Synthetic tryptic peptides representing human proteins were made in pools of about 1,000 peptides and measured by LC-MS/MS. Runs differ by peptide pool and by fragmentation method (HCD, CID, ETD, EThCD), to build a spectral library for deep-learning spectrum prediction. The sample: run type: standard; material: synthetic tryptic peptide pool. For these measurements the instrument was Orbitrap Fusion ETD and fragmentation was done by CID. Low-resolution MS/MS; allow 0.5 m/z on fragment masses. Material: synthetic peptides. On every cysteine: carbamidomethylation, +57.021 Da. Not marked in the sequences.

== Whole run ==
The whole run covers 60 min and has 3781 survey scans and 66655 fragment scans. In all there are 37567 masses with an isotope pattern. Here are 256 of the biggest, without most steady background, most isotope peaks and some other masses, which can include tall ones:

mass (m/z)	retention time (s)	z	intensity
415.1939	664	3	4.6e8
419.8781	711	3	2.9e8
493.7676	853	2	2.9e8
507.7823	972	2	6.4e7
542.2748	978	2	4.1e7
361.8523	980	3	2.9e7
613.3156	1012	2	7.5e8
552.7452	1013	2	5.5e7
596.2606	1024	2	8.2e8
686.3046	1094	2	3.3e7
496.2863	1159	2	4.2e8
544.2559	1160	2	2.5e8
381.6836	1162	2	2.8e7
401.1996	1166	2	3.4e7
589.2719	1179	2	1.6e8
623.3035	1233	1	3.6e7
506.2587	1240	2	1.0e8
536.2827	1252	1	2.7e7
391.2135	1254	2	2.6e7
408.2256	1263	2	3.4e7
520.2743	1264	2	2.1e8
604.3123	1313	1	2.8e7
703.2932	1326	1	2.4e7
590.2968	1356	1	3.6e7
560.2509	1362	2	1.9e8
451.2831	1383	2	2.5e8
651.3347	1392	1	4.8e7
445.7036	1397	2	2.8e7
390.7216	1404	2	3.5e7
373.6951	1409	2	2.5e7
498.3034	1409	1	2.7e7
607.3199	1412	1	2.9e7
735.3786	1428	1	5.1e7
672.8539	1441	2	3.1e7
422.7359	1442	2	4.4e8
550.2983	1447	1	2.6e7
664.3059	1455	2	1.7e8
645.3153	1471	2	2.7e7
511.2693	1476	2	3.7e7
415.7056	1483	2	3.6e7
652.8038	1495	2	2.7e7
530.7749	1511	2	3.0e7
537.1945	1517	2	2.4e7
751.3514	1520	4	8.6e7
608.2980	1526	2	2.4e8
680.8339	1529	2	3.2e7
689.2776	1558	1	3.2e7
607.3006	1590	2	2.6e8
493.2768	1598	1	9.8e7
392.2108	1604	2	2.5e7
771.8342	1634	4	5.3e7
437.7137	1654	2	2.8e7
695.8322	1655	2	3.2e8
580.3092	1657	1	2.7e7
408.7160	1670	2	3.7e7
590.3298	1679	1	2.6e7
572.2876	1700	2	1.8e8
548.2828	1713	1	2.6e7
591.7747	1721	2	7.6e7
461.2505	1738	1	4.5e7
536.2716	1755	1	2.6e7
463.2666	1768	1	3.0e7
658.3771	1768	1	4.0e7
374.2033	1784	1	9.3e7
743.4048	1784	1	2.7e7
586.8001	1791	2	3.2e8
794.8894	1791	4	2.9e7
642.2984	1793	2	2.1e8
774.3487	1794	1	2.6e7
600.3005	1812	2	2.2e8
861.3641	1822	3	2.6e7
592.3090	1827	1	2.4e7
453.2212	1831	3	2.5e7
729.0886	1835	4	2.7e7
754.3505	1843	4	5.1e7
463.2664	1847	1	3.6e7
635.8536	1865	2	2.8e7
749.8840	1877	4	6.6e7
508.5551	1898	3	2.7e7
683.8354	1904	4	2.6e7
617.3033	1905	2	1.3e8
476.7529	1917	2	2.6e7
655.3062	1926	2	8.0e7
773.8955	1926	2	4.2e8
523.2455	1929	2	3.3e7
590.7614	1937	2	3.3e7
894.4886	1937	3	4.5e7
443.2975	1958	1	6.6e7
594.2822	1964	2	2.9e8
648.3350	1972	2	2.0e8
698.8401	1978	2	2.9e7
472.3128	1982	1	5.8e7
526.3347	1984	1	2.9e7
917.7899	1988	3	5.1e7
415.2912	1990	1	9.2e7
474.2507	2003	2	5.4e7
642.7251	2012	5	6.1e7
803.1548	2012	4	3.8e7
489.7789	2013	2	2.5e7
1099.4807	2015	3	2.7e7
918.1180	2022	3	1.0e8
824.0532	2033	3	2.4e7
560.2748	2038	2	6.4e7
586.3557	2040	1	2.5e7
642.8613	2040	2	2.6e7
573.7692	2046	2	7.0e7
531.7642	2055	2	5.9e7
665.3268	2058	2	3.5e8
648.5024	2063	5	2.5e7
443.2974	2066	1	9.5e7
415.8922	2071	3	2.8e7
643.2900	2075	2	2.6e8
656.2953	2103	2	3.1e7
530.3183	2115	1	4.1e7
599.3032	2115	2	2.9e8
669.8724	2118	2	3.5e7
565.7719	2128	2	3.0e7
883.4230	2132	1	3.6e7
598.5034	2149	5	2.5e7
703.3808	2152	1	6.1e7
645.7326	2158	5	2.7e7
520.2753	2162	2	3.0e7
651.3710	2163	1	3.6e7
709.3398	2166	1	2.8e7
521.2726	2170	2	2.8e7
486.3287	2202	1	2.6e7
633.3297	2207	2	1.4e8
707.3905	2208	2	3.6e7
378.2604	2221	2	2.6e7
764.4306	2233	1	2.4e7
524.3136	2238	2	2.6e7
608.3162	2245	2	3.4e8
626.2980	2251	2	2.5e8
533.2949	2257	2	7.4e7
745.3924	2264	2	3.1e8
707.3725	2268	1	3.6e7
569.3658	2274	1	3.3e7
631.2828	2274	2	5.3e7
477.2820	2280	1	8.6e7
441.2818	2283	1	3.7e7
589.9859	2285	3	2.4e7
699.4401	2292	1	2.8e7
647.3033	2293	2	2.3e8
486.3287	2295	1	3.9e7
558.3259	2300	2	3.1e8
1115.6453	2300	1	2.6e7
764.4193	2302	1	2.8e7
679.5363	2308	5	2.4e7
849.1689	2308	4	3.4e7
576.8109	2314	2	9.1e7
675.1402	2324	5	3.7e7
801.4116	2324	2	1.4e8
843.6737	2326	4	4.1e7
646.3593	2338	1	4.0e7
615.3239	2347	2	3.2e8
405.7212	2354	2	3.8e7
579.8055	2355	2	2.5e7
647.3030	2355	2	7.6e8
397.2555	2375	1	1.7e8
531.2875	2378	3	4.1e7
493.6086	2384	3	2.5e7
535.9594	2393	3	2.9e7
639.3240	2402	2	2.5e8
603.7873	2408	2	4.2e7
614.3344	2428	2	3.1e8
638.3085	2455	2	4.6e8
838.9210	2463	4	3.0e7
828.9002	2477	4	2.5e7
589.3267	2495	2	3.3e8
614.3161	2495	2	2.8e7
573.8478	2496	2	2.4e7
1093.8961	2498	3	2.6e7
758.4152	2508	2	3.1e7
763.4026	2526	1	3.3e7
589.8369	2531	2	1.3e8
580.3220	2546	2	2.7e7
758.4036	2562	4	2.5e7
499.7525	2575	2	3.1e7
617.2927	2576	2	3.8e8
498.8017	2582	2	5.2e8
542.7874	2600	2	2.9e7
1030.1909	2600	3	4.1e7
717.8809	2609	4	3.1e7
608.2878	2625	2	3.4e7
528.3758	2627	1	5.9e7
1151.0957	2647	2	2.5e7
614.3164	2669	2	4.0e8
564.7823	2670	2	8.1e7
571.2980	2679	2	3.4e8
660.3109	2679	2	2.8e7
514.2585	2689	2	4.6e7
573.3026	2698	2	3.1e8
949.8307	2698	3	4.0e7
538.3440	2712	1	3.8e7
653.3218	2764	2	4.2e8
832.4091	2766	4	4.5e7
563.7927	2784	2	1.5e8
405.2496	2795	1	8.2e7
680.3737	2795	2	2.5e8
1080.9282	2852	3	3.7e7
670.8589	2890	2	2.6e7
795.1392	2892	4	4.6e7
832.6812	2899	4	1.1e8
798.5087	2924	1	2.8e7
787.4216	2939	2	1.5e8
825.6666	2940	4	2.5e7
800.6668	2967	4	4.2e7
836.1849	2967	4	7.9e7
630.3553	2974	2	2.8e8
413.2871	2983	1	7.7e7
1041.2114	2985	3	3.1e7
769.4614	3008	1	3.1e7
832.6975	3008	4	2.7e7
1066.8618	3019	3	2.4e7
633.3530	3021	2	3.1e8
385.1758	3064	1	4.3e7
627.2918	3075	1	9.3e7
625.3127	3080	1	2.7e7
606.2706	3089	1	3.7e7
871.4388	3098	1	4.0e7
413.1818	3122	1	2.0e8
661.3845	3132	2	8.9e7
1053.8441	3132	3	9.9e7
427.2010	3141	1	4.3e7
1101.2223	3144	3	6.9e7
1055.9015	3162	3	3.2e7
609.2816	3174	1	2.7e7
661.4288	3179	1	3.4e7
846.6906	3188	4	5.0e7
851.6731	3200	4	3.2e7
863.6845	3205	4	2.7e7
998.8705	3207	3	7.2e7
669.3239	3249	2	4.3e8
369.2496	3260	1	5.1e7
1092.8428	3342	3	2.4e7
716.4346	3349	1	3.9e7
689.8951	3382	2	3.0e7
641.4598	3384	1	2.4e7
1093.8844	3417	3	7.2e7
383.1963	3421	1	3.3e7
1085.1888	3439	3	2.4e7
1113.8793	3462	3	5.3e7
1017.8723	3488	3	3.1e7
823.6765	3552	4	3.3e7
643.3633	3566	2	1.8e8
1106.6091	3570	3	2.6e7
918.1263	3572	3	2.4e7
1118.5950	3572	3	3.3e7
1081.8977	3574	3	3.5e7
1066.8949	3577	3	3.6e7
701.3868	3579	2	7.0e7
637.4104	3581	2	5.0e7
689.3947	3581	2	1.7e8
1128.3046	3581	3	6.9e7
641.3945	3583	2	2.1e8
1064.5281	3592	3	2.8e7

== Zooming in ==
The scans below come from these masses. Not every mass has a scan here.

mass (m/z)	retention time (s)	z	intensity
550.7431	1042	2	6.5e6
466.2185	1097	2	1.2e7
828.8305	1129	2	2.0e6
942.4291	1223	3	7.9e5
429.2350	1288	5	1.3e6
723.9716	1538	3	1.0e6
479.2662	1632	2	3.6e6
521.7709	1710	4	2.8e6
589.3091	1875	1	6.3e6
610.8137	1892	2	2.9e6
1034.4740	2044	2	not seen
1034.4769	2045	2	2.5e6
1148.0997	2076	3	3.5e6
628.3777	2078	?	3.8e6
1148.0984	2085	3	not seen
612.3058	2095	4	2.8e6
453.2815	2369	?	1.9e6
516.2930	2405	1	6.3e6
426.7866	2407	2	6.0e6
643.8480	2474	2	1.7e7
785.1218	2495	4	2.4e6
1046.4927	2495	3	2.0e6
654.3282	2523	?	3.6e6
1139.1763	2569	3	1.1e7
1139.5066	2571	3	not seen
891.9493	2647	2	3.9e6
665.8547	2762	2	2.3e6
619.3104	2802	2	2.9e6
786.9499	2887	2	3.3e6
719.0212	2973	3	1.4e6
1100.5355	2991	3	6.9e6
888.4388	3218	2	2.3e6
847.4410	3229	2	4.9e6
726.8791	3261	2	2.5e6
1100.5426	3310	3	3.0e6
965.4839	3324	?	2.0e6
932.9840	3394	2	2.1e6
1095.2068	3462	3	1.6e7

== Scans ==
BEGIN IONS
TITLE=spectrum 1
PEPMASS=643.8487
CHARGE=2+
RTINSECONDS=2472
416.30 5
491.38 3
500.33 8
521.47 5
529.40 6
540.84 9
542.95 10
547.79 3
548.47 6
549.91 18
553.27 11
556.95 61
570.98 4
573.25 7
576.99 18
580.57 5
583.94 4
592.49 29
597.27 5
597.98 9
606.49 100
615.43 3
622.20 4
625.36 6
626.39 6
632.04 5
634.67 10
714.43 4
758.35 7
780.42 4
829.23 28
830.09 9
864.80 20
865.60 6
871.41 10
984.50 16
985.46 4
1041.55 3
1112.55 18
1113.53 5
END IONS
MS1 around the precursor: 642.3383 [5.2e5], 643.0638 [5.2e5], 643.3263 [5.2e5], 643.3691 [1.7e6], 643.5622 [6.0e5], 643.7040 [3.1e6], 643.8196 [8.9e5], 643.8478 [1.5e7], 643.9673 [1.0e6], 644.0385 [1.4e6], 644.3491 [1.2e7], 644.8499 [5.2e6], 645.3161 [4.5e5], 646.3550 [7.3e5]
Annotated peaks:
416.30,y(5)
529.40,y(6)
556.95,b(11)(2+)
573.25,b(5)
606.49,b(12)(2+)
634.67,precursor-H2O(2+)
714.43,y(8)
758.35,b(7)
871.41,b(8)
984.50,b(9)
985.46,b(9) iso1
1041.55,b(10)
1112.55,b(11)
1113.53,b(11) iso1
Candidate: ADRMVGQILGAVG
Confidence: confident, 99%

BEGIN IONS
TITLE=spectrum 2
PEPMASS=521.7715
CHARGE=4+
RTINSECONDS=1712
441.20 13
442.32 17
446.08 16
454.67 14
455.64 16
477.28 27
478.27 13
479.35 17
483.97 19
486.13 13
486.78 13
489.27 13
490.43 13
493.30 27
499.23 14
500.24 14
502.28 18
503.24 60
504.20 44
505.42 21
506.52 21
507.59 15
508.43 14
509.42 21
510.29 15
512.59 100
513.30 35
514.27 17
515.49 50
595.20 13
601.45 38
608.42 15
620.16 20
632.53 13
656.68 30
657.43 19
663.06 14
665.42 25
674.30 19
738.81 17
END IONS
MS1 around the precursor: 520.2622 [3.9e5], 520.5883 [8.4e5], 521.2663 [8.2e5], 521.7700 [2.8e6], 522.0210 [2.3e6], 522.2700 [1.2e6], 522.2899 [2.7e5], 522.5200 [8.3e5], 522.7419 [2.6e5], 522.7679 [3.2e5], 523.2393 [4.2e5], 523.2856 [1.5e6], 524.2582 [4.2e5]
Annotated peaks:
477.28,b(4)
486.78,y(9)(2+)
503.24,y(4)
601.45,y(11)(2+)
665.42,y(12)(2+)
674.30,y(6)
738.81,y(13)(2+)
Candidate: PELHMFQTQGKIGNQVEK
Confidence: confident, 99%

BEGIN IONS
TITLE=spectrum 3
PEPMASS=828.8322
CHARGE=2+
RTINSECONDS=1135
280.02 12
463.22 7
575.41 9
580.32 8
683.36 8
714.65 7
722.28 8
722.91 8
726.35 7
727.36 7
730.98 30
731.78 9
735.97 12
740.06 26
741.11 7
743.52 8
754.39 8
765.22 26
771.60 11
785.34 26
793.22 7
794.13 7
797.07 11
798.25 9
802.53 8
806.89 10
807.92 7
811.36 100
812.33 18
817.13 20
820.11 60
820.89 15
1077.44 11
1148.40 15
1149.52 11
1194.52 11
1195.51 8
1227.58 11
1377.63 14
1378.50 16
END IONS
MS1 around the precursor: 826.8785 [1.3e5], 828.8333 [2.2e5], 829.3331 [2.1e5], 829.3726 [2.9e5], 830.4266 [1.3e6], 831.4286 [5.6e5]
Annotated peaks:
280.02,y(2)
463.22,b(4)
580.32,y(6)
730.98,b(14)-H2O(2+)
740.06,b(14)(2+)
817.13,b(7)
820.11,precursor-H2O(2+)
1077.44,b(9)
1148.40,b(10)
1149.52,b(10) iso1
1194.52,y(11)
1195.51,y(11) iso1
1377.63,b(13)
Candidate: NGQYGCHPYAGTATC
Confidence: confident, 99%

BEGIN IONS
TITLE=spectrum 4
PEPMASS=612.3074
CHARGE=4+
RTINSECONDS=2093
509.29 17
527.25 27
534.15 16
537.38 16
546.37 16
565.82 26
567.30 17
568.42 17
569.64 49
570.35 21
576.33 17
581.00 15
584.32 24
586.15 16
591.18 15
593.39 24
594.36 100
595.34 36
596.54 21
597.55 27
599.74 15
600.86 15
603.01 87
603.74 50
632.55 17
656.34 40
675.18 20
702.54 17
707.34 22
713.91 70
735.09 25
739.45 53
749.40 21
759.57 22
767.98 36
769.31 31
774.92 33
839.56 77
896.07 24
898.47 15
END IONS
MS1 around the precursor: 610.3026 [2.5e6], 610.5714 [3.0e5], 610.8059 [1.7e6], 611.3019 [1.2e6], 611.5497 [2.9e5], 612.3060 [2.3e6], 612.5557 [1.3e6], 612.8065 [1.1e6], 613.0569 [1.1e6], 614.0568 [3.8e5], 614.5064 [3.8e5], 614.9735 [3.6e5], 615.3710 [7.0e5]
Annotated peaks:
509.29,y(4)
534.15,b(5)
656.34,y(5)
675.18,b(11)(2+)
713.91,y(17)(3+)
739.45,b(12)(2+)
767.98,y(12)(2+)
769.31,y(6)
774.92,b(13)(2+)
839.56,b(14)(2+)
896.07,b(15)(2+)
898.47,y(7)
Candidate: GIHPEQHIYICEAELFQHPK
Confidence: confident, 99%

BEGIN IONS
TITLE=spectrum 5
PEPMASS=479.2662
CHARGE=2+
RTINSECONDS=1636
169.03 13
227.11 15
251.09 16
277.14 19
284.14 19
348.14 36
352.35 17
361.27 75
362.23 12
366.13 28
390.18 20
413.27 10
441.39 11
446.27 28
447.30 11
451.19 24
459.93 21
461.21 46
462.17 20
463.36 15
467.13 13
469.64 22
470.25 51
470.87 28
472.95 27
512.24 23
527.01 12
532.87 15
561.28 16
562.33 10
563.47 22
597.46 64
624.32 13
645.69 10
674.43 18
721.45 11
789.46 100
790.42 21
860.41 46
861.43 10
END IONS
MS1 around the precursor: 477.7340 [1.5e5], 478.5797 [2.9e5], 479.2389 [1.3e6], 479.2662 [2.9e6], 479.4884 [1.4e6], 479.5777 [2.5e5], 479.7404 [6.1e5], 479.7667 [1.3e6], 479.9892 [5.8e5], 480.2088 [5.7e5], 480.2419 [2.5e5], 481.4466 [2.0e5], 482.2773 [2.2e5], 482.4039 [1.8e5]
Annotated peaks:
169.03,b(2)
284.14,b(3)
446.27,y(4)
447.30,y(4) iso1
470.25,precursor-H2O(2+)
512.24,b(5)
561.28,y(5)
674.43,y(6)
789.46,y(7)
790.42,y(7) iso1
860.41,y(8)
861.43,y(8) iso1
Candidate: PADLDVTVK
Confidence: confident, 99%

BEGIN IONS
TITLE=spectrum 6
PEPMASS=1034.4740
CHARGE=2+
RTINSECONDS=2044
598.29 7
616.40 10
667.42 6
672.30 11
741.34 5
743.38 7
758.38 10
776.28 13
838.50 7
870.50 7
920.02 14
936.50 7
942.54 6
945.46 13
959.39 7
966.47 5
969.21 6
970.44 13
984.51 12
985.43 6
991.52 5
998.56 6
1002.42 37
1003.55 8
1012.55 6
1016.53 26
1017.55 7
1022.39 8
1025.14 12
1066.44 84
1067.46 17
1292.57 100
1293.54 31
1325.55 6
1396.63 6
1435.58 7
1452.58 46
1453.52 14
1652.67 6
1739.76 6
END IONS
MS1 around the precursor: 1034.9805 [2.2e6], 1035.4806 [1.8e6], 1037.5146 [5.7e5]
Annotated peaks:
616.40,b(6)
672.30,y(6)
743.38,y(7)
758.38,b(7)-H2O
776.28,b(7)
870.50,y(16)(2+)
920.02,y(17)(2+)
945.46,b(18)(2+)
1002.42,b(9)
1003.55,b(9) iso1
1066.44,y(10)
1067.46,y(10) iso1
1292.57,y(12)
1293.54,y(12) iso1
1325.55,b(12)
1396.63,b(13)
1435.58,b(14)-H2O
1452.58,y(13)
1453.52,y(13) iso1
1652.67,y(15)
1739.76,y(16)
Candidate: TQVSSLCPEPPEAGVSHLC
Confidence: confident, 99%

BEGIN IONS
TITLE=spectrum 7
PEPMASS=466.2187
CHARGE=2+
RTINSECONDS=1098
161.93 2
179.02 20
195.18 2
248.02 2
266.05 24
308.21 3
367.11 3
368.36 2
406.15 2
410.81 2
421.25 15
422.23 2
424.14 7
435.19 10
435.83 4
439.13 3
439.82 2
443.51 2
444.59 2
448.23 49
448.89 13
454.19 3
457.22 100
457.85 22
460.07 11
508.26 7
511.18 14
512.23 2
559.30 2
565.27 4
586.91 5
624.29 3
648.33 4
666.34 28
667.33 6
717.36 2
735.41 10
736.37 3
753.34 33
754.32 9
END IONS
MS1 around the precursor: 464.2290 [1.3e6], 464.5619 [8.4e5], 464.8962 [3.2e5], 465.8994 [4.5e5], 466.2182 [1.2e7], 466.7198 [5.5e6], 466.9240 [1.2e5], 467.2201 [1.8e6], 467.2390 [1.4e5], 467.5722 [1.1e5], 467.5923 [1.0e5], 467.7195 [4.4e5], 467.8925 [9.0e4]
Annotated peaks:
179.02,y(1)
248.02,y(2)-H2O
266.05,y(2)
308.21,b(3)
367.11,y(3)
406.15,y(4)-H2O
421.25,b(4)
422.23,b(4) iso1
424.14,y(4)
457.22,precursor-H2O(2+)
508.26,b(5)
511.18,y(5)
512.23,y(5) iso1
565.27,b(6)
624.29,y(6)
648.33,b(7)-H2O
666.34,b(7)
667.33,b(7) iso1
735.41,b(8)-H2O
736.37,b(8)-H2O iso1
753.34,b(8)
754.32,b(8) iso1
Candidate: GHILSGTSC
Confidence: confident, 99%

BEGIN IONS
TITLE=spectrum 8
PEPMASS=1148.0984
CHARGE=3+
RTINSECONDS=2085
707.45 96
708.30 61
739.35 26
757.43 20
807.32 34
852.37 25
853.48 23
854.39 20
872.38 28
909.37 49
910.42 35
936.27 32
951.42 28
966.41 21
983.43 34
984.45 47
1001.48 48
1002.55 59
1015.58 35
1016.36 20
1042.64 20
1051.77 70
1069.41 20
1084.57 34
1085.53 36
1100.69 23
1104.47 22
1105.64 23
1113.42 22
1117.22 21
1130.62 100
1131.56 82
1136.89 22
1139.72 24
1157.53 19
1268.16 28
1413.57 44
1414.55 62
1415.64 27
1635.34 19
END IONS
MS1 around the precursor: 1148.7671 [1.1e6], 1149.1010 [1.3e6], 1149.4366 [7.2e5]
Annotated peaks:
707.45,y(12)(2+)
852.37,y(7)
909.37,y(8)
910.42,y(8) iso1
966.41,b(8)
1015.58,b(17)(2+)
1042.64,y(26)(3+)
1069.41,y(9)
1413.57,y(12)
Candidate: GLFYHCSTDDEDNCADEPCSCGPSSCFVR
Confidence: tentative, 60%

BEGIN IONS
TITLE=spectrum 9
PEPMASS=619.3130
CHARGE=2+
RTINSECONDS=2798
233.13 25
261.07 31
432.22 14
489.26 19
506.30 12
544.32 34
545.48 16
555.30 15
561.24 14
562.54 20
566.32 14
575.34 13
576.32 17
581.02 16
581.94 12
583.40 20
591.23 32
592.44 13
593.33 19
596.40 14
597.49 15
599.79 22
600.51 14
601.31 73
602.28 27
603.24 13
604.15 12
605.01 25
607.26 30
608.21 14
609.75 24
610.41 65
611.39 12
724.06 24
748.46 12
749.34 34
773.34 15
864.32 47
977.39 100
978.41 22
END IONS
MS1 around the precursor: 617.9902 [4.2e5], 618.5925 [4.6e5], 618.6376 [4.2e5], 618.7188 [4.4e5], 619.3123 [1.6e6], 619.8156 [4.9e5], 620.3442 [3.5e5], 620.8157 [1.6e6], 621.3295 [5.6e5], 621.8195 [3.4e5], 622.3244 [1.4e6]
Annotated peaks:
233.13,a(2)
261.07,b(2)
432.22,y(4)
489.26,b(4)
561.24,y(5)
610.41,precursor-H2O(2+)
749.34,y(7)
864.32,y(8)
977.39,y(9)
978.41,y(9) iso1
Candidate: FLLDMGELDGK
Confidence: confident, 99%

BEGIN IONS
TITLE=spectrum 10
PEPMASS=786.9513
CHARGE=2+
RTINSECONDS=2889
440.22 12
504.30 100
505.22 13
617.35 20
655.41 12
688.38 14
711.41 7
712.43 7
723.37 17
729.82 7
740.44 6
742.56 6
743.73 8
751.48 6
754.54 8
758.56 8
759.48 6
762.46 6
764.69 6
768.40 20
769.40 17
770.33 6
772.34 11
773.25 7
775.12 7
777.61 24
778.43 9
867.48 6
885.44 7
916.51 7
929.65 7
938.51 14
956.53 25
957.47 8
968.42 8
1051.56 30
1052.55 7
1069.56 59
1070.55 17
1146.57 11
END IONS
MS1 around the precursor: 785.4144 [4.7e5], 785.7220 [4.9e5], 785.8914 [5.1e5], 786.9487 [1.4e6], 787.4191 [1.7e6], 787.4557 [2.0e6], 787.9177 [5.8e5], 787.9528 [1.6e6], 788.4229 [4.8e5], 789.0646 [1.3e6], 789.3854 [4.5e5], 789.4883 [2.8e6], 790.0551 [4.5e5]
Annotated peaks:
504.30,y(4)
505.22,y(4) iso1
617.35,y(5)
688.38,y(6)
772.34,b(7)
773.25,b(7) iso1
867.48,b(8)-H2O
885.44,b(8)
916.51,y(8)
938.51,b(9)-H2O
956.53,b(9)
957.47,b(9) iso1
1051.56,b(10)-H2O
1052.55,b(10)-H2O iso1
1069.56,b(10)
1070.55,b(10) iso1
1146.57,y(10)
Candidate: ITLVTEDIALPLM(ox)K
Confidence: fairly confident, 90%

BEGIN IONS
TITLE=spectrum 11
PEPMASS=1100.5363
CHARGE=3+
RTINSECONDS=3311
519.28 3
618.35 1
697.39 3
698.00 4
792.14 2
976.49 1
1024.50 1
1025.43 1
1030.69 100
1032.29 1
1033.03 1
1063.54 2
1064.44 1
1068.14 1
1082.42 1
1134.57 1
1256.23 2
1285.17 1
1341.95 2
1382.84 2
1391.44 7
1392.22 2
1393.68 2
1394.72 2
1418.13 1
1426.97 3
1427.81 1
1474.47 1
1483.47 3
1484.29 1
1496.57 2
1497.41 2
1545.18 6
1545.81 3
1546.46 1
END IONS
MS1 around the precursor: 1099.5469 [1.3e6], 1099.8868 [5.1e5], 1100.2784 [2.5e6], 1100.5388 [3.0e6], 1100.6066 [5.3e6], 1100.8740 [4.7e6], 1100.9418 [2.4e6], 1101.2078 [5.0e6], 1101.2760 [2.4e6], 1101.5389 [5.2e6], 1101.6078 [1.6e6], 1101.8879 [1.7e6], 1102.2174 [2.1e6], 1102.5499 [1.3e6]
Annotated peaks:
519.28,y(4)
1391.44,b(25)(2+)
1426.97,b(26)(2+)
1483.47,b(27)(2+)
Candidate: LALENM(ox)TKATELEDIYQDAASNMLVAICR
Confidence: fairly confident, 90%

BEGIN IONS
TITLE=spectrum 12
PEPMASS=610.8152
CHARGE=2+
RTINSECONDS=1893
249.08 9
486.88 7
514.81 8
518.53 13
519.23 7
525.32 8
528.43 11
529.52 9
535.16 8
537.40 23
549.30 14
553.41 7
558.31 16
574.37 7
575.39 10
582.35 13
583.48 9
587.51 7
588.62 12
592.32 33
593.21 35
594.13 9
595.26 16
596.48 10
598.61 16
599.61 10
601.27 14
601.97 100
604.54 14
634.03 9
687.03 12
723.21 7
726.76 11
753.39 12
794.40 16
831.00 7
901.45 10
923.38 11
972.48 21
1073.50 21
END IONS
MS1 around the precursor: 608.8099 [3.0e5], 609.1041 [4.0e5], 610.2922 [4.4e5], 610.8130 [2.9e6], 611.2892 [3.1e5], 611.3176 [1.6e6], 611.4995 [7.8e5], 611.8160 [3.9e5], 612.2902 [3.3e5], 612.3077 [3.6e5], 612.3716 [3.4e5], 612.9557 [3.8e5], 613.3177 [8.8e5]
Annotated peaks:
249.08,y(2)
486.88,b(9)(2+)
519.23,y(9)(2+)
537.40,b(10)(2+)
549.30,y(5)
601.97,precursor-H2O(2+)
794.40,y(7)
901.45,b(8)
923.38,y(8)
972.48,b(9)
1073.50,b(10)
Candidate: LALENMTKATE
Confidence: confident, 99%

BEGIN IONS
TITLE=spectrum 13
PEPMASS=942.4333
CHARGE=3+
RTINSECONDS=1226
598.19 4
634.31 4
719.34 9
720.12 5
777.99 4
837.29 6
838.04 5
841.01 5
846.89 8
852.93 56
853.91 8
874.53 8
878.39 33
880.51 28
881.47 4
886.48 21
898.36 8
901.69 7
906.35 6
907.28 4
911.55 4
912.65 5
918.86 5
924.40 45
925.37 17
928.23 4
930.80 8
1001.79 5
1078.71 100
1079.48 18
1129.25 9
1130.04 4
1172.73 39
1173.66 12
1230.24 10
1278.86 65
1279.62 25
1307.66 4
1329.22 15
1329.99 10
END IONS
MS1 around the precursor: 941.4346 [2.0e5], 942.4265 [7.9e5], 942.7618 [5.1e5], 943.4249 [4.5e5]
Annotated peaks:
719.34,y(20)(3+)
837.29,y(15)(2+)
852.93,y(24)(3+)
886.48,y(25)(3+)
901.69,y(16)(2+)
918.86,y(26)(3+)
1001.79,y(18)(2+)
1078.71,y(20)(2+)
1129.25,y(21)(2+)
1172.73,y(22)(2+)
1230.24,y(23)(2+)
1278.86,y(24)(2+)
1329.22,y(25)(2+)
Candidate: APTPDSTPGLSQGGETCQQGCPGRNPR
Confidence: fairly confident, 90%

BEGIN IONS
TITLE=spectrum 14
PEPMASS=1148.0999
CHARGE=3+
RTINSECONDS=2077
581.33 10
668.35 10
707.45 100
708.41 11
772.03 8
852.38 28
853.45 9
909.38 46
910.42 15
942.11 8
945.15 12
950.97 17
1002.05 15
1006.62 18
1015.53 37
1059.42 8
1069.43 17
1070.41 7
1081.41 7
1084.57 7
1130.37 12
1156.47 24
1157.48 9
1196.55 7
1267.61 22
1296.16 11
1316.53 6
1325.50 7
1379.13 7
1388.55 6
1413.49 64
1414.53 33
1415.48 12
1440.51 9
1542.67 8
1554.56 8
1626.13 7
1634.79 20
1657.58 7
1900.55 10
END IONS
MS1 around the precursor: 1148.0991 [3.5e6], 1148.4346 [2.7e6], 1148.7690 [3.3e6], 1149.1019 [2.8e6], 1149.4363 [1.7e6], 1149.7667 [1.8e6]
Annotated peaks:
581.33,y(4)
668.35,y(5)
707.45,y(12)(2+)
772.03,y(13)(2+)
852.38,y(7)
853.45,y(7) iso1
909.38,y(8)
910.42,y(8) iso1
945.15,y(16)(2+)
950.97,b(16)(2+)
1002.05,y(17)(2+)
1006.62,b(17)-H2O(2+)
1015.53,b(17)(2+)
1059.42,y(18)(2+)
1069.43,y(9)
1070.41,y(9) iso1
1081.41,b(9)
1156.47,y(10)
1157.48,y(10) iso1
1196.55,b(10)
1267.61,b(21)(2+)
1296.16,b(22)(2+)
1316.53,y(11)
1325.50,b(11)
1379.13,b(24)-H2O(2+)
1413.49,y(12)
1414.53,y(12) iso1
1440.51,b(12)
1542.67,y(13)
1554.56,b(13)
1634.79,b(28)(2+)
1657.58,y(14)
1900.55,b(16)
Candidate: GLFYHCSTDDEDNCADEPCSCGPSSCFVR
Confidence: confident, 99%

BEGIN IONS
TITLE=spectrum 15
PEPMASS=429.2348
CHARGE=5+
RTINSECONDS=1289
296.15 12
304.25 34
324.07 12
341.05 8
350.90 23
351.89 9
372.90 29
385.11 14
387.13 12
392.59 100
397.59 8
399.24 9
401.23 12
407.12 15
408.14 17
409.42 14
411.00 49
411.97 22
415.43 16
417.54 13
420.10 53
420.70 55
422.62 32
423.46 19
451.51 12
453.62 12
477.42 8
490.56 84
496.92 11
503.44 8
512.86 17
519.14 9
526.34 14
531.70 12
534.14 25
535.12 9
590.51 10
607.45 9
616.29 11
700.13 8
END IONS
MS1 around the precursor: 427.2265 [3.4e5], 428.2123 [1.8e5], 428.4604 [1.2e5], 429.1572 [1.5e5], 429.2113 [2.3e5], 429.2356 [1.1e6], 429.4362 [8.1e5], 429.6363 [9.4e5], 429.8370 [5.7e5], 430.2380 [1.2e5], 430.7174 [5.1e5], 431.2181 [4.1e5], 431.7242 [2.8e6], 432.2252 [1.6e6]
Annotated peaks:
304.25,y(5)(2+) or b(3)-H2O
392.59,b(7)(2+)
477.42,y(13)(3+)
496.92,b(9)(2+)
526.34,y(9)(2+)
607.45,y(5)
700.13,b(13)(2+)
Candidate: ALHEVYAHAVLGHHPHVVR
Confidence: confident, 99%

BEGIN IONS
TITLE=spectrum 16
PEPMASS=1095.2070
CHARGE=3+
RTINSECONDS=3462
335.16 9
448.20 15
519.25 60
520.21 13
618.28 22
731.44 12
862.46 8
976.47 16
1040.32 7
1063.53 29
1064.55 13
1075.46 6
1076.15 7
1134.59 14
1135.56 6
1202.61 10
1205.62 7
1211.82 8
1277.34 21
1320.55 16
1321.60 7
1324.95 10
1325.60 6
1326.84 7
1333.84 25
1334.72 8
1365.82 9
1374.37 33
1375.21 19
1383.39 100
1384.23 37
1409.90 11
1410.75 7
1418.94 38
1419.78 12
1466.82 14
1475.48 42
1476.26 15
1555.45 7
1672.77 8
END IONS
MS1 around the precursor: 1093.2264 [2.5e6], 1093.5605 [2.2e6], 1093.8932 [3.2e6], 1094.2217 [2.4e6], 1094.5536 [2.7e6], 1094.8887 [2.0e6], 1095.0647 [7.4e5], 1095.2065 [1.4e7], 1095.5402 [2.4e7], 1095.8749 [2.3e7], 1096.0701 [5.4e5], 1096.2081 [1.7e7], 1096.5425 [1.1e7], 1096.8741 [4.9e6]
Relative to scan 11, this peptide measures about 15.99 Da lighter. Recurring here: that scan's y(4). Shifted by that mass, divided by the ion's charge: scan 11's b(25)(2+) to 1383.39, b(26)(2+) to 1418.94, b(27)(2+) to 1475.48.
Annotated peaks:
335.16,y(2)
448.20,y(3)
519.25,y(4)
520.21,y(4) iso1
618.28,y(5)
731.44,y(6)
862.46,y(7)
976.47,y(8)
1040.32,b(18)(2+)
1063.53,y(9)
1064.55,y(9) iso1
1075.46,b(19)(2+)
1134.59,y(10)
1135.56,y(10) iso1
1202.61,b(11)
1205.62,y(11)
1211.82,b(22)(2+)
1277.34,b(23)(2+)
1320.55,y(12)
1321.60,y(12) iso1
1324.95,b(24)-H2O(2+) or b(24)-NH3(2+)
1333.84,b(24)(2+)
1374.37,b(25)-H2O(2+)
1383.39,b(25)(2+)
1409.90,b(26)-H2O(2+)
1418.94,b(26)(2+)
1475.48,b(27)(2+)
1555.45,b(28)(2+)
1672.77,b(15)
Candidate: LALENMTKATELEDIYQDAASNMLVAICR
Confidence: confident, 99%

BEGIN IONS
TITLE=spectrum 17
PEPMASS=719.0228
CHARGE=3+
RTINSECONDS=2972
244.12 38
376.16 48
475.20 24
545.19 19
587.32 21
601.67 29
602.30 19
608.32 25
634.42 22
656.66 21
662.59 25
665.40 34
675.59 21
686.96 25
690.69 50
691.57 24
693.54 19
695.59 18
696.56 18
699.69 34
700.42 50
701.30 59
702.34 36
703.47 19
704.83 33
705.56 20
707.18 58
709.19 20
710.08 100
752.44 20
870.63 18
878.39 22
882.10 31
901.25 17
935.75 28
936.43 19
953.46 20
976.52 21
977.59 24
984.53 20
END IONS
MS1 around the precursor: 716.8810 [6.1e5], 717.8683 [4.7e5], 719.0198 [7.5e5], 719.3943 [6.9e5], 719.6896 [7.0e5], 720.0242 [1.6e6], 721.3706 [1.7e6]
Annotated peaks:
545.19,b(9)(2+)
601.67,b(10)(2+)
608.32,y(5)
634.42,b(5)
665.40,y(6)
693.54,b(12)-H2O(2+)
752.44,y(7)
870.63,b(16)-H2O(2+)
936.43,b(17)(2+) or y(9)-NH3
953.46,y(9)
976.52,b(8)
Candidate: HSFFDDNILLNSSGPLIEH
Confidence: confident, 99%

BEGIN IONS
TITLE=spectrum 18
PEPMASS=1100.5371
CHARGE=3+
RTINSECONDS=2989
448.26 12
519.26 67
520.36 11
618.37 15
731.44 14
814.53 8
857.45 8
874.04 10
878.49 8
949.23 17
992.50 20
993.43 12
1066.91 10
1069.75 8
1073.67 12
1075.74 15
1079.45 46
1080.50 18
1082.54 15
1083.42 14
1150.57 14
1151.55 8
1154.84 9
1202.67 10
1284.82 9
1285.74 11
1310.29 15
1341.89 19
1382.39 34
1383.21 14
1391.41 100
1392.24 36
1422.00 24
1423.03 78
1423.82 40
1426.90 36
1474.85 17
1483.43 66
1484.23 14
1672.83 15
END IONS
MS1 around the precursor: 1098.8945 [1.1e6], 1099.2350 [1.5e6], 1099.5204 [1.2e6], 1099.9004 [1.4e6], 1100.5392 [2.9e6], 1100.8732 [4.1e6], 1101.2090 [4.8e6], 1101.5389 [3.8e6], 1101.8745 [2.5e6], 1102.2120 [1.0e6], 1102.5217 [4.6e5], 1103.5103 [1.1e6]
Same precursor as scan 11, but 5 min earlier. A modification may sit on another residue here, which would move the fragments between the two sites. Recurring here: that scan's b(25)(2+), b(26)(2+), b(27)(2+) and y(4).
Annotated peaks:
448.26,y(3)
519.26,y(4)
520.36,y(4) iso1
618.37,y(5)
731.44,y(6)
814.53,y(14)(2+)
878.49,y(7)
992.50,y(8)
993.43,y(8) iso1
1073.67,b(10)
1075.74,b(19)(2+)
1079.45,y(9)
1080.50,y(9) iso1
1150.57,y(10)
1151.55,y(10) iso1
1154.84,b(21)(2+)
1202.67,b(11) or b(22)-H2O(2+)
1341.89,b(24)(2+)
1382.39,b(25)-H2O(2+)
1391.41,b(25)(2+)
1426.90,b(26)(2+)
1483.43,b(27)(2+)
1672.83,b(15)
Candidate: LALENMTKATELEDIYQDAASNM(ox)LVAICR
Confidence: fairly confident, 90%

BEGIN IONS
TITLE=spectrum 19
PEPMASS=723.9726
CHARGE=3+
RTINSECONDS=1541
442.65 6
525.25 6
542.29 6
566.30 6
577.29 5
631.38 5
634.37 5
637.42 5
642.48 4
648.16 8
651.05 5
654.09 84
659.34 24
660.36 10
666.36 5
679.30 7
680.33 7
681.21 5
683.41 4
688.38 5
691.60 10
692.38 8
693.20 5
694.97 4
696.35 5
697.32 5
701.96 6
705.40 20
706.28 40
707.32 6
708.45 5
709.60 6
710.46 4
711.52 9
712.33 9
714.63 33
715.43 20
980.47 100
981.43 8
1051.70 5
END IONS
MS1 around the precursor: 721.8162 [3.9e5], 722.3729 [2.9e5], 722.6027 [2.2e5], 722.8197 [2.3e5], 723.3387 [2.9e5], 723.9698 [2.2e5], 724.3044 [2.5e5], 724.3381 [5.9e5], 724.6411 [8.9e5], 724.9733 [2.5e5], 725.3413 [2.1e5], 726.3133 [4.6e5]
Annotated peaks:
566.30,y(5)
648.16,y(17)-H2O(3+)
654.09,y(17)(3+)
666.36,y(12)(2+)
679.30,b(12)(2+)
691.60,y(18)(3+)
980.47,y(17)(2+)
Candidate: PLPCEELCDGDASCPQGHK
Confidence: tentative, 60%

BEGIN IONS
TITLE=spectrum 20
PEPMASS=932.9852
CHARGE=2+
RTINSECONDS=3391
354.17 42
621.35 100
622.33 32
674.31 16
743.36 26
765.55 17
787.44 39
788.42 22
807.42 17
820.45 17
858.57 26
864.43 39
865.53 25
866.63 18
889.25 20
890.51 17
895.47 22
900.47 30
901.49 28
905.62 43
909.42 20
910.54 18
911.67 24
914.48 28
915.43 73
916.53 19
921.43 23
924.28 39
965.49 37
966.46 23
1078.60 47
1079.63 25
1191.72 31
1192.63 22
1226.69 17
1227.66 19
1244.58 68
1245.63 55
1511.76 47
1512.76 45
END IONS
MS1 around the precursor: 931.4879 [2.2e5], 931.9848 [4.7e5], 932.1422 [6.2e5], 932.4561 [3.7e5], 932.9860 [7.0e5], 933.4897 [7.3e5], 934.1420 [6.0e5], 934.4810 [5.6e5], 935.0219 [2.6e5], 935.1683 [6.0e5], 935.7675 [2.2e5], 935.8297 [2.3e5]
Annotated peaks:
354.17,y(3)
621.35,y(6)
622.33,y(6) iso1
674.31,b(6)
765.55,y(14)(2+)
787.44,b(7)
788.42,b(7) iso1
807.42,y(7)
864.43,y(8)
865.53,y(8) iso1
900.47,b(8)
924.28,precursor-H2O(2+)
965.49,y(9)
966.46,y(9) iso1
1078.60,y(10)
1079.63,y(10) iso1
1191.72,y(11)
1192.63,y(11) iso1
1226.69,b(11)-H2O
1227.66,b(11)-NH3
1244.58,b(11)
1245.63,b(11) iso1
1511.76,b(14)
1512.76,b(14) iso1
Candidate: YGDPIQILTGWPGIPTH
Confidence: confident, 99%

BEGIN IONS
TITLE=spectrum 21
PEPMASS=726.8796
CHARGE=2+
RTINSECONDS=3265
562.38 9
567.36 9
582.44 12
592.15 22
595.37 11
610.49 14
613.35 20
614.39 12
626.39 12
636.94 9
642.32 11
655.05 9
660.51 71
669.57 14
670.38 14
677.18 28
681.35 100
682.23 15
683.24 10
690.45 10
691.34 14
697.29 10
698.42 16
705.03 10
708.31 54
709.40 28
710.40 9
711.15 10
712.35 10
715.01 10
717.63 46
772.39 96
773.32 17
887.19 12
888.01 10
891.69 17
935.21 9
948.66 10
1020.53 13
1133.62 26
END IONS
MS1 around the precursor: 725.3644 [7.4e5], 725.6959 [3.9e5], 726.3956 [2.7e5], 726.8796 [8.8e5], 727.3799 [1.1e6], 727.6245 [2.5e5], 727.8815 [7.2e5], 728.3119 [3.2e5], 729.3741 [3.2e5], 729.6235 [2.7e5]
Annotated peaks:
562.38,y(4)
582.44,b(5)
660.51,b(11)(2+)
681.35,b(6)
682.23,b(6) iso1
717.63,precursor-H2O(2+)
772.39,y(6)
773.32,y(6) iso1
1020.53,b(9)
1133.62,b(10)
Candidate: HAPYLVPIELWD
Confidence: confident, 99%

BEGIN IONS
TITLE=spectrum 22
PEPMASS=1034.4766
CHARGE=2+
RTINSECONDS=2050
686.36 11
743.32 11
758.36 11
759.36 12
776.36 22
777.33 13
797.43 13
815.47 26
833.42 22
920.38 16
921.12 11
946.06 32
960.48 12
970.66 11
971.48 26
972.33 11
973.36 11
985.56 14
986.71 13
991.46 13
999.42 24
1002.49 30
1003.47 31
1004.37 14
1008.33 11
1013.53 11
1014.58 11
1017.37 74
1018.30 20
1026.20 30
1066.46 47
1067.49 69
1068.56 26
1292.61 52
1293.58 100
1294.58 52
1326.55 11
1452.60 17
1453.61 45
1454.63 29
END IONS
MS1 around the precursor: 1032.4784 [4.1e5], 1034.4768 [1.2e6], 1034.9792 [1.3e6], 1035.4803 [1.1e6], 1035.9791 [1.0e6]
Same precursor as scan 6 and at about the same time. Recurring here: that scan's b(7), b(9), y(7), y(10), y(12) and y(13).
Annotated peaks:
743.32,y(7)
758.36,b(7)-H2O
759.36,b(7)-NH3
776.36,b(7)
777.33,b(7) iso1
1002.49,b(9)
1066.46,y(10)
1292.61,y(12)
1452.60,y(13)
1453.61,b(14)
1454.63,b(14) iso1
Candidate: TQVSSLCPEPPEAGVSHLC
Confidence: fairly confident, 90%

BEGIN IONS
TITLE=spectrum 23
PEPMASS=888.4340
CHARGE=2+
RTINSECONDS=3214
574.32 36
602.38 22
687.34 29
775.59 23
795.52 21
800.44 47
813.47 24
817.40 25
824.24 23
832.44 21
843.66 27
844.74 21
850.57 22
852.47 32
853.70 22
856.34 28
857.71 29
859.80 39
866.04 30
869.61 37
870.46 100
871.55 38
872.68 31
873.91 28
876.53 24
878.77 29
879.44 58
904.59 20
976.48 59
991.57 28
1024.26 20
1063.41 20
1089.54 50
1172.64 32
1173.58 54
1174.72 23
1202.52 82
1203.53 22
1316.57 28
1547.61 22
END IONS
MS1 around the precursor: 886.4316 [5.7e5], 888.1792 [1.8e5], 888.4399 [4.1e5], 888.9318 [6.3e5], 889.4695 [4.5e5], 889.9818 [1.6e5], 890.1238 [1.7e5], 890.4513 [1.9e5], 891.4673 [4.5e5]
Annotated peaks:
574.32,y(6)
687.34,y(7)
800.44,y(8)
879.44,precursor-H2O(2+)
976.48,b(8)
1089.54,b(9)
1202.52,b(10)
1203.53,b(10) iso1
1316.57,b(11)
1547.61,b(14)
Candidate: HSFFDDNILLNSSGPL
Confidence: fairly confident, 90%

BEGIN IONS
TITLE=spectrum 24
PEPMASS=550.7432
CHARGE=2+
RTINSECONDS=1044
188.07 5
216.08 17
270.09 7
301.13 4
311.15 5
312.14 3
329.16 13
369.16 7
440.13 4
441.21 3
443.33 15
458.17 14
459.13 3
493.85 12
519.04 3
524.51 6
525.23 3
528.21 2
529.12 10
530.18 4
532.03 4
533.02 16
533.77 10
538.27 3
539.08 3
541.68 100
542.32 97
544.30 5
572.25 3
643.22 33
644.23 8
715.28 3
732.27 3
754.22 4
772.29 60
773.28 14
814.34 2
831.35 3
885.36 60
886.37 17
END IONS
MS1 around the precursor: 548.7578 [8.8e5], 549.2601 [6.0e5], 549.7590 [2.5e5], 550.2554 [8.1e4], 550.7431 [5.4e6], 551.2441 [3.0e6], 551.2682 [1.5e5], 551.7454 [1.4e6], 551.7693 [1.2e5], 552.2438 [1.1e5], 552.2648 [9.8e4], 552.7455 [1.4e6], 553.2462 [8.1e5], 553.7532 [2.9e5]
Annotated peaks:
188.07,a(2)
216.08,b(2)
270.09,y(2)
301.13,a(3)
311.15,b(3)-H2O
329.16,b(3)
369.16,y(3)
440.13,b(4)-H2O
443.33,y(7)(2+)
458.17,b(4)
459.13,b(4) iso1
493.85,y(8)(2+)
529.12,y(4)
530.18,y(4) iso1
541.68,precursor-H2O(2+)
544.30,a(5)
572.25,b(5)
643.22,y(5)
644.23,y(5) iso1
715.28,b(6)-NH3
732.27,b(6)
754.22,y(6)-H2O
772.29,y(6)
773.28,y(6) iso1
814.34,b(7)-NH3
831.35,b(7)
885.36,y(7)
886.37,y(7) iso1
Candidate: NTLENCVNH
Confidence: confident, 99%

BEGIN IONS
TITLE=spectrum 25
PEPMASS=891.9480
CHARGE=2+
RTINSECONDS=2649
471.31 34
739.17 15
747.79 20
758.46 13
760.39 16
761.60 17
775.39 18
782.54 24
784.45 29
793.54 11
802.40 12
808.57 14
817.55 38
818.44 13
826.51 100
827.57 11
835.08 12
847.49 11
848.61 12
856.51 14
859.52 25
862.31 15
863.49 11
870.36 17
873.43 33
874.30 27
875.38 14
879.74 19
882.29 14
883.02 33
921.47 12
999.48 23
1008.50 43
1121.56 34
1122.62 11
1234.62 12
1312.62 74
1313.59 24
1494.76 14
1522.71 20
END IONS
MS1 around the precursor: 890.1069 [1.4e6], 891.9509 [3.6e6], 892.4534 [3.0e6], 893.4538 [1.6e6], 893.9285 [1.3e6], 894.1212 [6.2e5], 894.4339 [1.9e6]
Annotated peaks:
471.31,y(4)
747.79,y(13)(2+)
758.46,b(7)-NH3
775.39,b(7)
784.45,y(7)
817.55,b(15)-H2O(2+)
826.51,b(15)(2+)
848.61,y(15)(2+)
862.31,b(8)
883.02,precursor-H2O(2+)
921.47,y(8)
999.48,b(9)
1008.50,y(9)
1121.56,y(10)
1122.62,y(10) iso1
1234.62,y(11)
1312.62,b(12)
1313.59,b(12) iso1
1494.76,y(13)
1522.71,b(14)
Candidate: SSNPYLLSHPSEPLEL
Confidence: confident, 99%

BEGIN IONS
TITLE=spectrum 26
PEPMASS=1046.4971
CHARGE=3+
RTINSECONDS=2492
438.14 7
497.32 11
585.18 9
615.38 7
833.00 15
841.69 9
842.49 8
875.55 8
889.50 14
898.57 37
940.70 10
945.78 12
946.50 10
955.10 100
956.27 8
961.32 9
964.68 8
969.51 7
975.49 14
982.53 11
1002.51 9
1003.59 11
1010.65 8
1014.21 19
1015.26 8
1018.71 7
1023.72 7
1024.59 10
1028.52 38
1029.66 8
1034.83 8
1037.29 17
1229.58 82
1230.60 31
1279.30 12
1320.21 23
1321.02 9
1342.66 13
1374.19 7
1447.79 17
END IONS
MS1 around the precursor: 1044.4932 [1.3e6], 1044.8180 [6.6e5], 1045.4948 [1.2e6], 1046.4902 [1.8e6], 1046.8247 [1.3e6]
Annotated peaks:
438.14,y(8)(2+)
615.38,y(11)(2+)
833.00,b(16)-H2O(2+)
841.69,b(16)(2+) or y(15)-NH3(2+)
875.55,y(8)
889.50,b(17)-H2O(2+)
898.57,b(17)(2+)
955.10,b(18)(2+)
1003.59,y(9) or b(19)(2+)
1229.58,y(11)
1279.30,y(23)(2+)
1342.66,y(12)
1374.19,b(26)(2+)
1447.79,b(27)(2+)
Candidate: EAADGHPAMSSHFTQDLLPEQGIQDAFPK
Confidence: fairly confident, 90%

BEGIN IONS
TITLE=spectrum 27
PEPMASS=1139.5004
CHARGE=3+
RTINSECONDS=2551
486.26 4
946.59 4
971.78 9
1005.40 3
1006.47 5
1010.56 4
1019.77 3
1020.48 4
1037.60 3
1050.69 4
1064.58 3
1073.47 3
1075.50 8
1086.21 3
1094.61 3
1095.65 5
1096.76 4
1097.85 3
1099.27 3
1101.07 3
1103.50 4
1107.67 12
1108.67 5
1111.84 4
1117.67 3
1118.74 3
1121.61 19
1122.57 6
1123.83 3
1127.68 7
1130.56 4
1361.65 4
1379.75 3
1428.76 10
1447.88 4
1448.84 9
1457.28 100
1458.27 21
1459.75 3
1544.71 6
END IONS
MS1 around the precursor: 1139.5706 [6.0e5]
Annotated peaks:
486.26,b(5)-H2O
946.59,b(17)-H2O(2+)
971.78,y(24)(3+)
1006.47,y(8)
1010.56,b(18)-H2O(2+)
1019.77,b(18)(2+)
1361.65,y(11)-H2O
1457.28,y(24)(2+)
Candidate: DSTSIPNDTDWVHLNTLQCNVNSYSSYER(cit)
Confidence: doubtful, 10%
Other candidates: DSTSIPNDTDWVHLNTLQCNVN(deam)SYSSYER [doubtful, 10%]; DSTSIPNDTDWVHLNTLQCN(deam)VNSYSSYER [doubtful, 10%]

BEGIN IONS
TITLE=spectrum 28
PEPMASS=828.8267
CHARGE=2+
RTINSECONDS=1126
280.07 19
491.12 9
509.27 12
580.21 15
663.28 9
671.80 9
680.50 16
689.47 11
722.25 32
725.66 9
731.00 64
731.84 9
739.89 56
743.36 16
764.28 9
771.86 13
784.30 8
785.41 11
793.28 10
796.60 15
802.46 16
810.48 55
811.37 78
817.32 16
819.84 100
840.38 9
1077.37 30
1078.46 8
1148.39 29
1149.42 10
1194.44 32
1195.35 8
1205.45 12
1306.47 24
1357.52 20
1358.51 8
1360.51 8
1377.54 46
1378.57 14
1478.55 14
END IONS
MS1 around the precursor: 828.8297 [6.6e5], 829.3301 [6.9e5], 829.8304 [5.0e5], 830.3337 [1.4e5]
Same precursor as scan 3 and at about the same time. Shared peaks include that scan's b(7), b(9), b(10), b(13), b(14)(2+), y(2), y(6) and y(11).
Annotated peaks:
280.07,y(2)
491.12,y(5)-H2O
509.27,y(5)
580.21,y(6)
663.28,b(6)-NH3
689.47,b(13)(2+)
739.89,b(14)(2+)
743.36,y(7) or y(13)(2+)
771.86,y(14)(2+)
817.32,b(7)
819.84,precursor-H2O(2+)
840.38,y(8)
1077.37,b(9)
1078.46,b(9) iso1
1148.39,b(10)
1149.42,b(10) iso1
1194.44,y(11)
1195.35,y(11) iso1
1205.45,b(11)
1306.47,b(12)
1357.52,y(12)
1358.51,y(12) iso1
1360.51,b(13)-NH3
1377.54,b(13)
1378.57,b(13) iso1
1478.55,b(14)
Candidate: NGQYGCHPYAGTATC
Confidence: confident, 99%

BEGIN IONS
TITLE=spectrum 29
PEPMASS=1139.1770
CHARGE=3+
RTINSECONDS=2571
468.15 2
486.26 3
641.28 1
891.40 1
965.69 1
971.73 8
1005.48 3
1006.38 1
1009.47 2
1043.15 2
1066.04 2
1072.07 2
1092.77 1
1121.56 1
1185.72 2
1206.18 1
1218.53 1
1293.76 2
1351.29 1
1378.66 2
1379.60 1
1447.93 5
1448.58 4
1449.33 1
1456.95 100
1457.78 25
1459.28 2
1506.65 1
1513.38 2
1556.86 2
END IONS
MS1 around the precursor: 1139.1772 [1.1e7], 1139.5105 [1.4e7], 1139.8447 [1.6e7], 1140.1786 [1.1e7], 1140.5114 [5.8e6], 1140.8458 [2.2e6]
Annotated peaks:
486.26,b(5)-H2O
971.73,y(24)(3+)
1005.48,y(8)
1006.38,y(8) iso1
1009.47,y(25)(3+)
1043.15,y(17)(2+)
1293.76,y(21)(2+)
1447.93,y(24)-H2O(2+)
1456.95,y(24)(2+)
1513.38,y(25)(2+)
Candidate: DSTSIPNDTDWVHLNTLQCNVNSYSSYER
Confidence: confident, 99%

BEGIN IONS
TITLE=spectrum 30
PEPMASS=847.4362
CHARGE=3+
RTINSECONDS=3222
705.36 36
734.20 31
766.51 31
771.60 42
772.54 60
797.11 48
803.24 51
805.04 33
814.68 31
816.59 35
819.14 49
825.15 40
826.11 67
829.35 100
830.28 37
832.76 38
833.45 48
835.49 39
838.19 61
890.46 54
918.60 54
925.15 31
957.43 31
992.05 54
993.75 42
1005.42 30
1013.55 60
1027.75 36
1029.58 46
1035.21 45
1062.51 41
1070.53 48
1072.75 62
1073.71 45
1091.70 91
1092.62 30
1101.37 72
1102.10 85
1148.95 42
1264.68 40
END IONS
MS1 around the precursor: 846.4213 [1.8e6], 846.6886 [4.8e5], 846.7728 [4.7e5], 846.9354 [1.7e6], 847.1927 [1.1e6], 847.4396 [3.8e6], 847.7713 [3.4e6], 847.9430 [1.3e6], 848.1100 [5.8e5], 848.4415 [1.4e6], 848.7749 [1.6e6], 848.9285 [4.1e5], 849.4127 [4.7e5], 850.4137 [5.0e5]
Annotated peaks:
705.36,y(6)
826.11,b(17)(2+)
833.45,y(7)
890.46,y(8)
918.60,b(19)(2+)
992.05,b(20)(2+)
1027.75,b(21)(2+)
1091.70,b(22)(2+)
1148.95,b(23)(2+)
1264.68,b(13)
Candidate: HGSASSLVEAVLISEGLGQFAQDPK
Confidence: fairly confident, 90%

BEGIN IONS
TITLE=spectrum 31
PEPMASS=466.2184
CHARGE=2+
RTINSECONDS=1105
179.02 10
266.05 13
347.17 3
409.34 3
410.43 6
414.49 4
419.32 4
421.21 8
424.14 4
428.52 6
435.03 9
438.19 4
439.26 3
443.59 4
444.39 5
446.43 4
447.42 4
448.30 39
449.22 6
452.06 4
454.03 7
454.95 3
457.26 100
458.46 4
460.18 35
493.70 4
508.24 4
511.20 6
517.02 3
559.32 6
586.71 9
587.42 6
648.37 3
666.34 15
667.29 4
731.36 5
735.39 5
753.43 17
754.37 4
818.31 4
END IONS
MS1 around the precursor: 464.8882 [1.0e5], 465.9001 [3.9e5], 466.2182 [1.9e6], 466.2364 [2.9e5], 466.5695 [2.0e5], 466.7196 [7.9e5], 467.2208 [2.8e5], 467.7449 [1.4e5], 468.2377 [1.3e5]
Same precursor as scan 7 and at about the same time. Recurring here: scan 7's b(4), b(5), b(7), b(8), y(1), y(2), y(4) and y(5).
Annotated peaks:
179.02,y(1)
266.05,y(2)
421.21,b(4)
424.14,y(4)
457.26,precursor-H2O(2+)
508.24,b(5)
511.20,y(5)
648.37,b(7)-H2O
666.34,b(7)
667.29,b(7) iso1
735.39,b(8)-H2O
753.43,b(8)
754.37,b(8) iso1
Candidate: GHILSGTSC
Confidence: confident, 99%

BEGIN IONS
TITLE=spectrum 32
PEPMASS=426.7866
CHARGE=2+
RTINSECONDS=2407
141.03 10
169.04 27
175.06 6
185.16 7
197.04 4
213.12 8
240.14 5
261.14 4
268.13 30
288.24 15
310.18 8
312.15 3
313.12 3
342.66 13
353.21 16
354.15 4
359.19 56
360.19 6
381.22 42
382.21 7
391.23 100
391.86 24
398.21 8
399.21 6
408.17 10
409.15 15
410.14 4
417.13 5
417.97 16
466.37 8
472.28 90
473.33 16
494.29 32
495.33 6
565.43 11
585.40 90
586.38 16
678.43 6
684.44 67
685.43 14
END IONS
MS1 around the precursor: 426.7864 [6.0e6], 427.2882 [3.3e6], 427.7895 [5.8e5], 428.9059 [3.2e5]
Annotated peaks:
141.03,a(2)
169.04,b(2)
175.06,y(1)
240.14,a(3)
268.13,b(3)
288.24,y(2)
342.66,y(6)(2+)
353.21,a(4)
359.19,y(3)
360.19,y(3) iso1
381.22,b(4)
382.21,b(4) iso1
391.23,y(7)(2+)
417.97,precursor-H2O(2+)
466.37,a(5)
472.28,y(4)
473.33,y(4) iso1
494.29,b(5)
495.33,b(5) iso1
565.43,b(6)
585.40,y(5)
586.38,y(5) iso1
678.43,b(7)
684.44,y(6)
685.43,y(6) iso1
Candidate: APVLLALR
Confidence: confident, 99%

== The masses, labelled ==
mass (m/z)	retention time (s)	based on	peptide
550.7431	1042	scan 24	NTLENCVNH
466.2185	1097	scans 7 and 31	GHILSGTSC
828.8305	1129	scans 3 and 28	NGQYGCHPYAGTATC
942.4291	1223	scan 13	APTPDSTPGLSQGGETCQQGCPGRNPR
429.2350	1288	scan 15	ALHEVYAHAVLGHHPHVVR
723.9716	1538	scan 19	PLPCEELCDGDASCPQGHK (uncertain)
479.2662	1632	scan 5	PADLDVTVK
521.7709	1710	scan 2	PELHMFQTQGKIGNQVEK
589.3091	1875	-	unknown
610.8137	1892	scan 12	LALENMTKATE
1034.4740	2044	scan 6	TQVSSLCPEPPEAGVSHLC
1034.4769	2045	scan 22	TQVSSLCPEPPEAGVSHLC
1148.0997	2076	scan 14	GLFYHCSTDDEDNCADEPCSCGPSSCFVR
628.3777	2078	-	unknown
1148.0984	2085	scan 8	GLFYHCSTDDEDNCADEPCSCGPSSCFVR (uncertain)
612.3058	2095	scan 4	GIHPEQHIYICEAELFQHPK
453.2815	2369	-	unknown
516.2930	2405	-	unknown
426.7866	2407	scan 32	APVLLALR
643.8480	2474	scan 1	ADRMVGQILGAVG
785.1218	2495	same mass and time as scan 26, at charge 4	EAADGHPAMSSHFTQDLLPEQGIQDAFPK
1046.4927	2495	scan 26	EAADGHPAMSSHFTQDLLPEQGIQDAFPK
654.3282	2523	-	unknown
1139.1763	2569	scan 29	DSTSIPNDTDWVHLNTLQCNVNSYSSYER
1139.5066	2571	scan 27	DSTSIPNDTDWVHLNTLQCNVNSYSSYER(cit) (only a guess)
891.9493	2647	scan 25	SSNPYLLSHPSEPLEL
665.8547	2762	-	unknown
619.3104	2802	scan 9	FLLDMGELDGK
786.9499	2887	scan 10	ITLVTEDIALPLM(ox)K
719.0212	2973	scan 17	HSFFDDNILLNSSGPLIEH
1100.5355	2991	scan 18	LALENMTKATELEDIYQDAASNM(ox)LVAICR
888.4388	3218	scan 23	HSFFDDNILLNSSGPL
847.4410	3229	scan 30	HGSASSLVEAVLISEGLGQFAQDPK
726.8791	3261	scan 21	HAPYLVPIELWD
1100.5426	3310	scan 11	LALENM(ox)TKATELEDIYQDAASNMLVAICR
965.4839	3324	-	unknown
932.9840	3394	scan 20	YGDPIQILTGWPGIPTH
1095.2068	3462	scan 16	LALENMTKATELEDIYQDAASNMLVAICR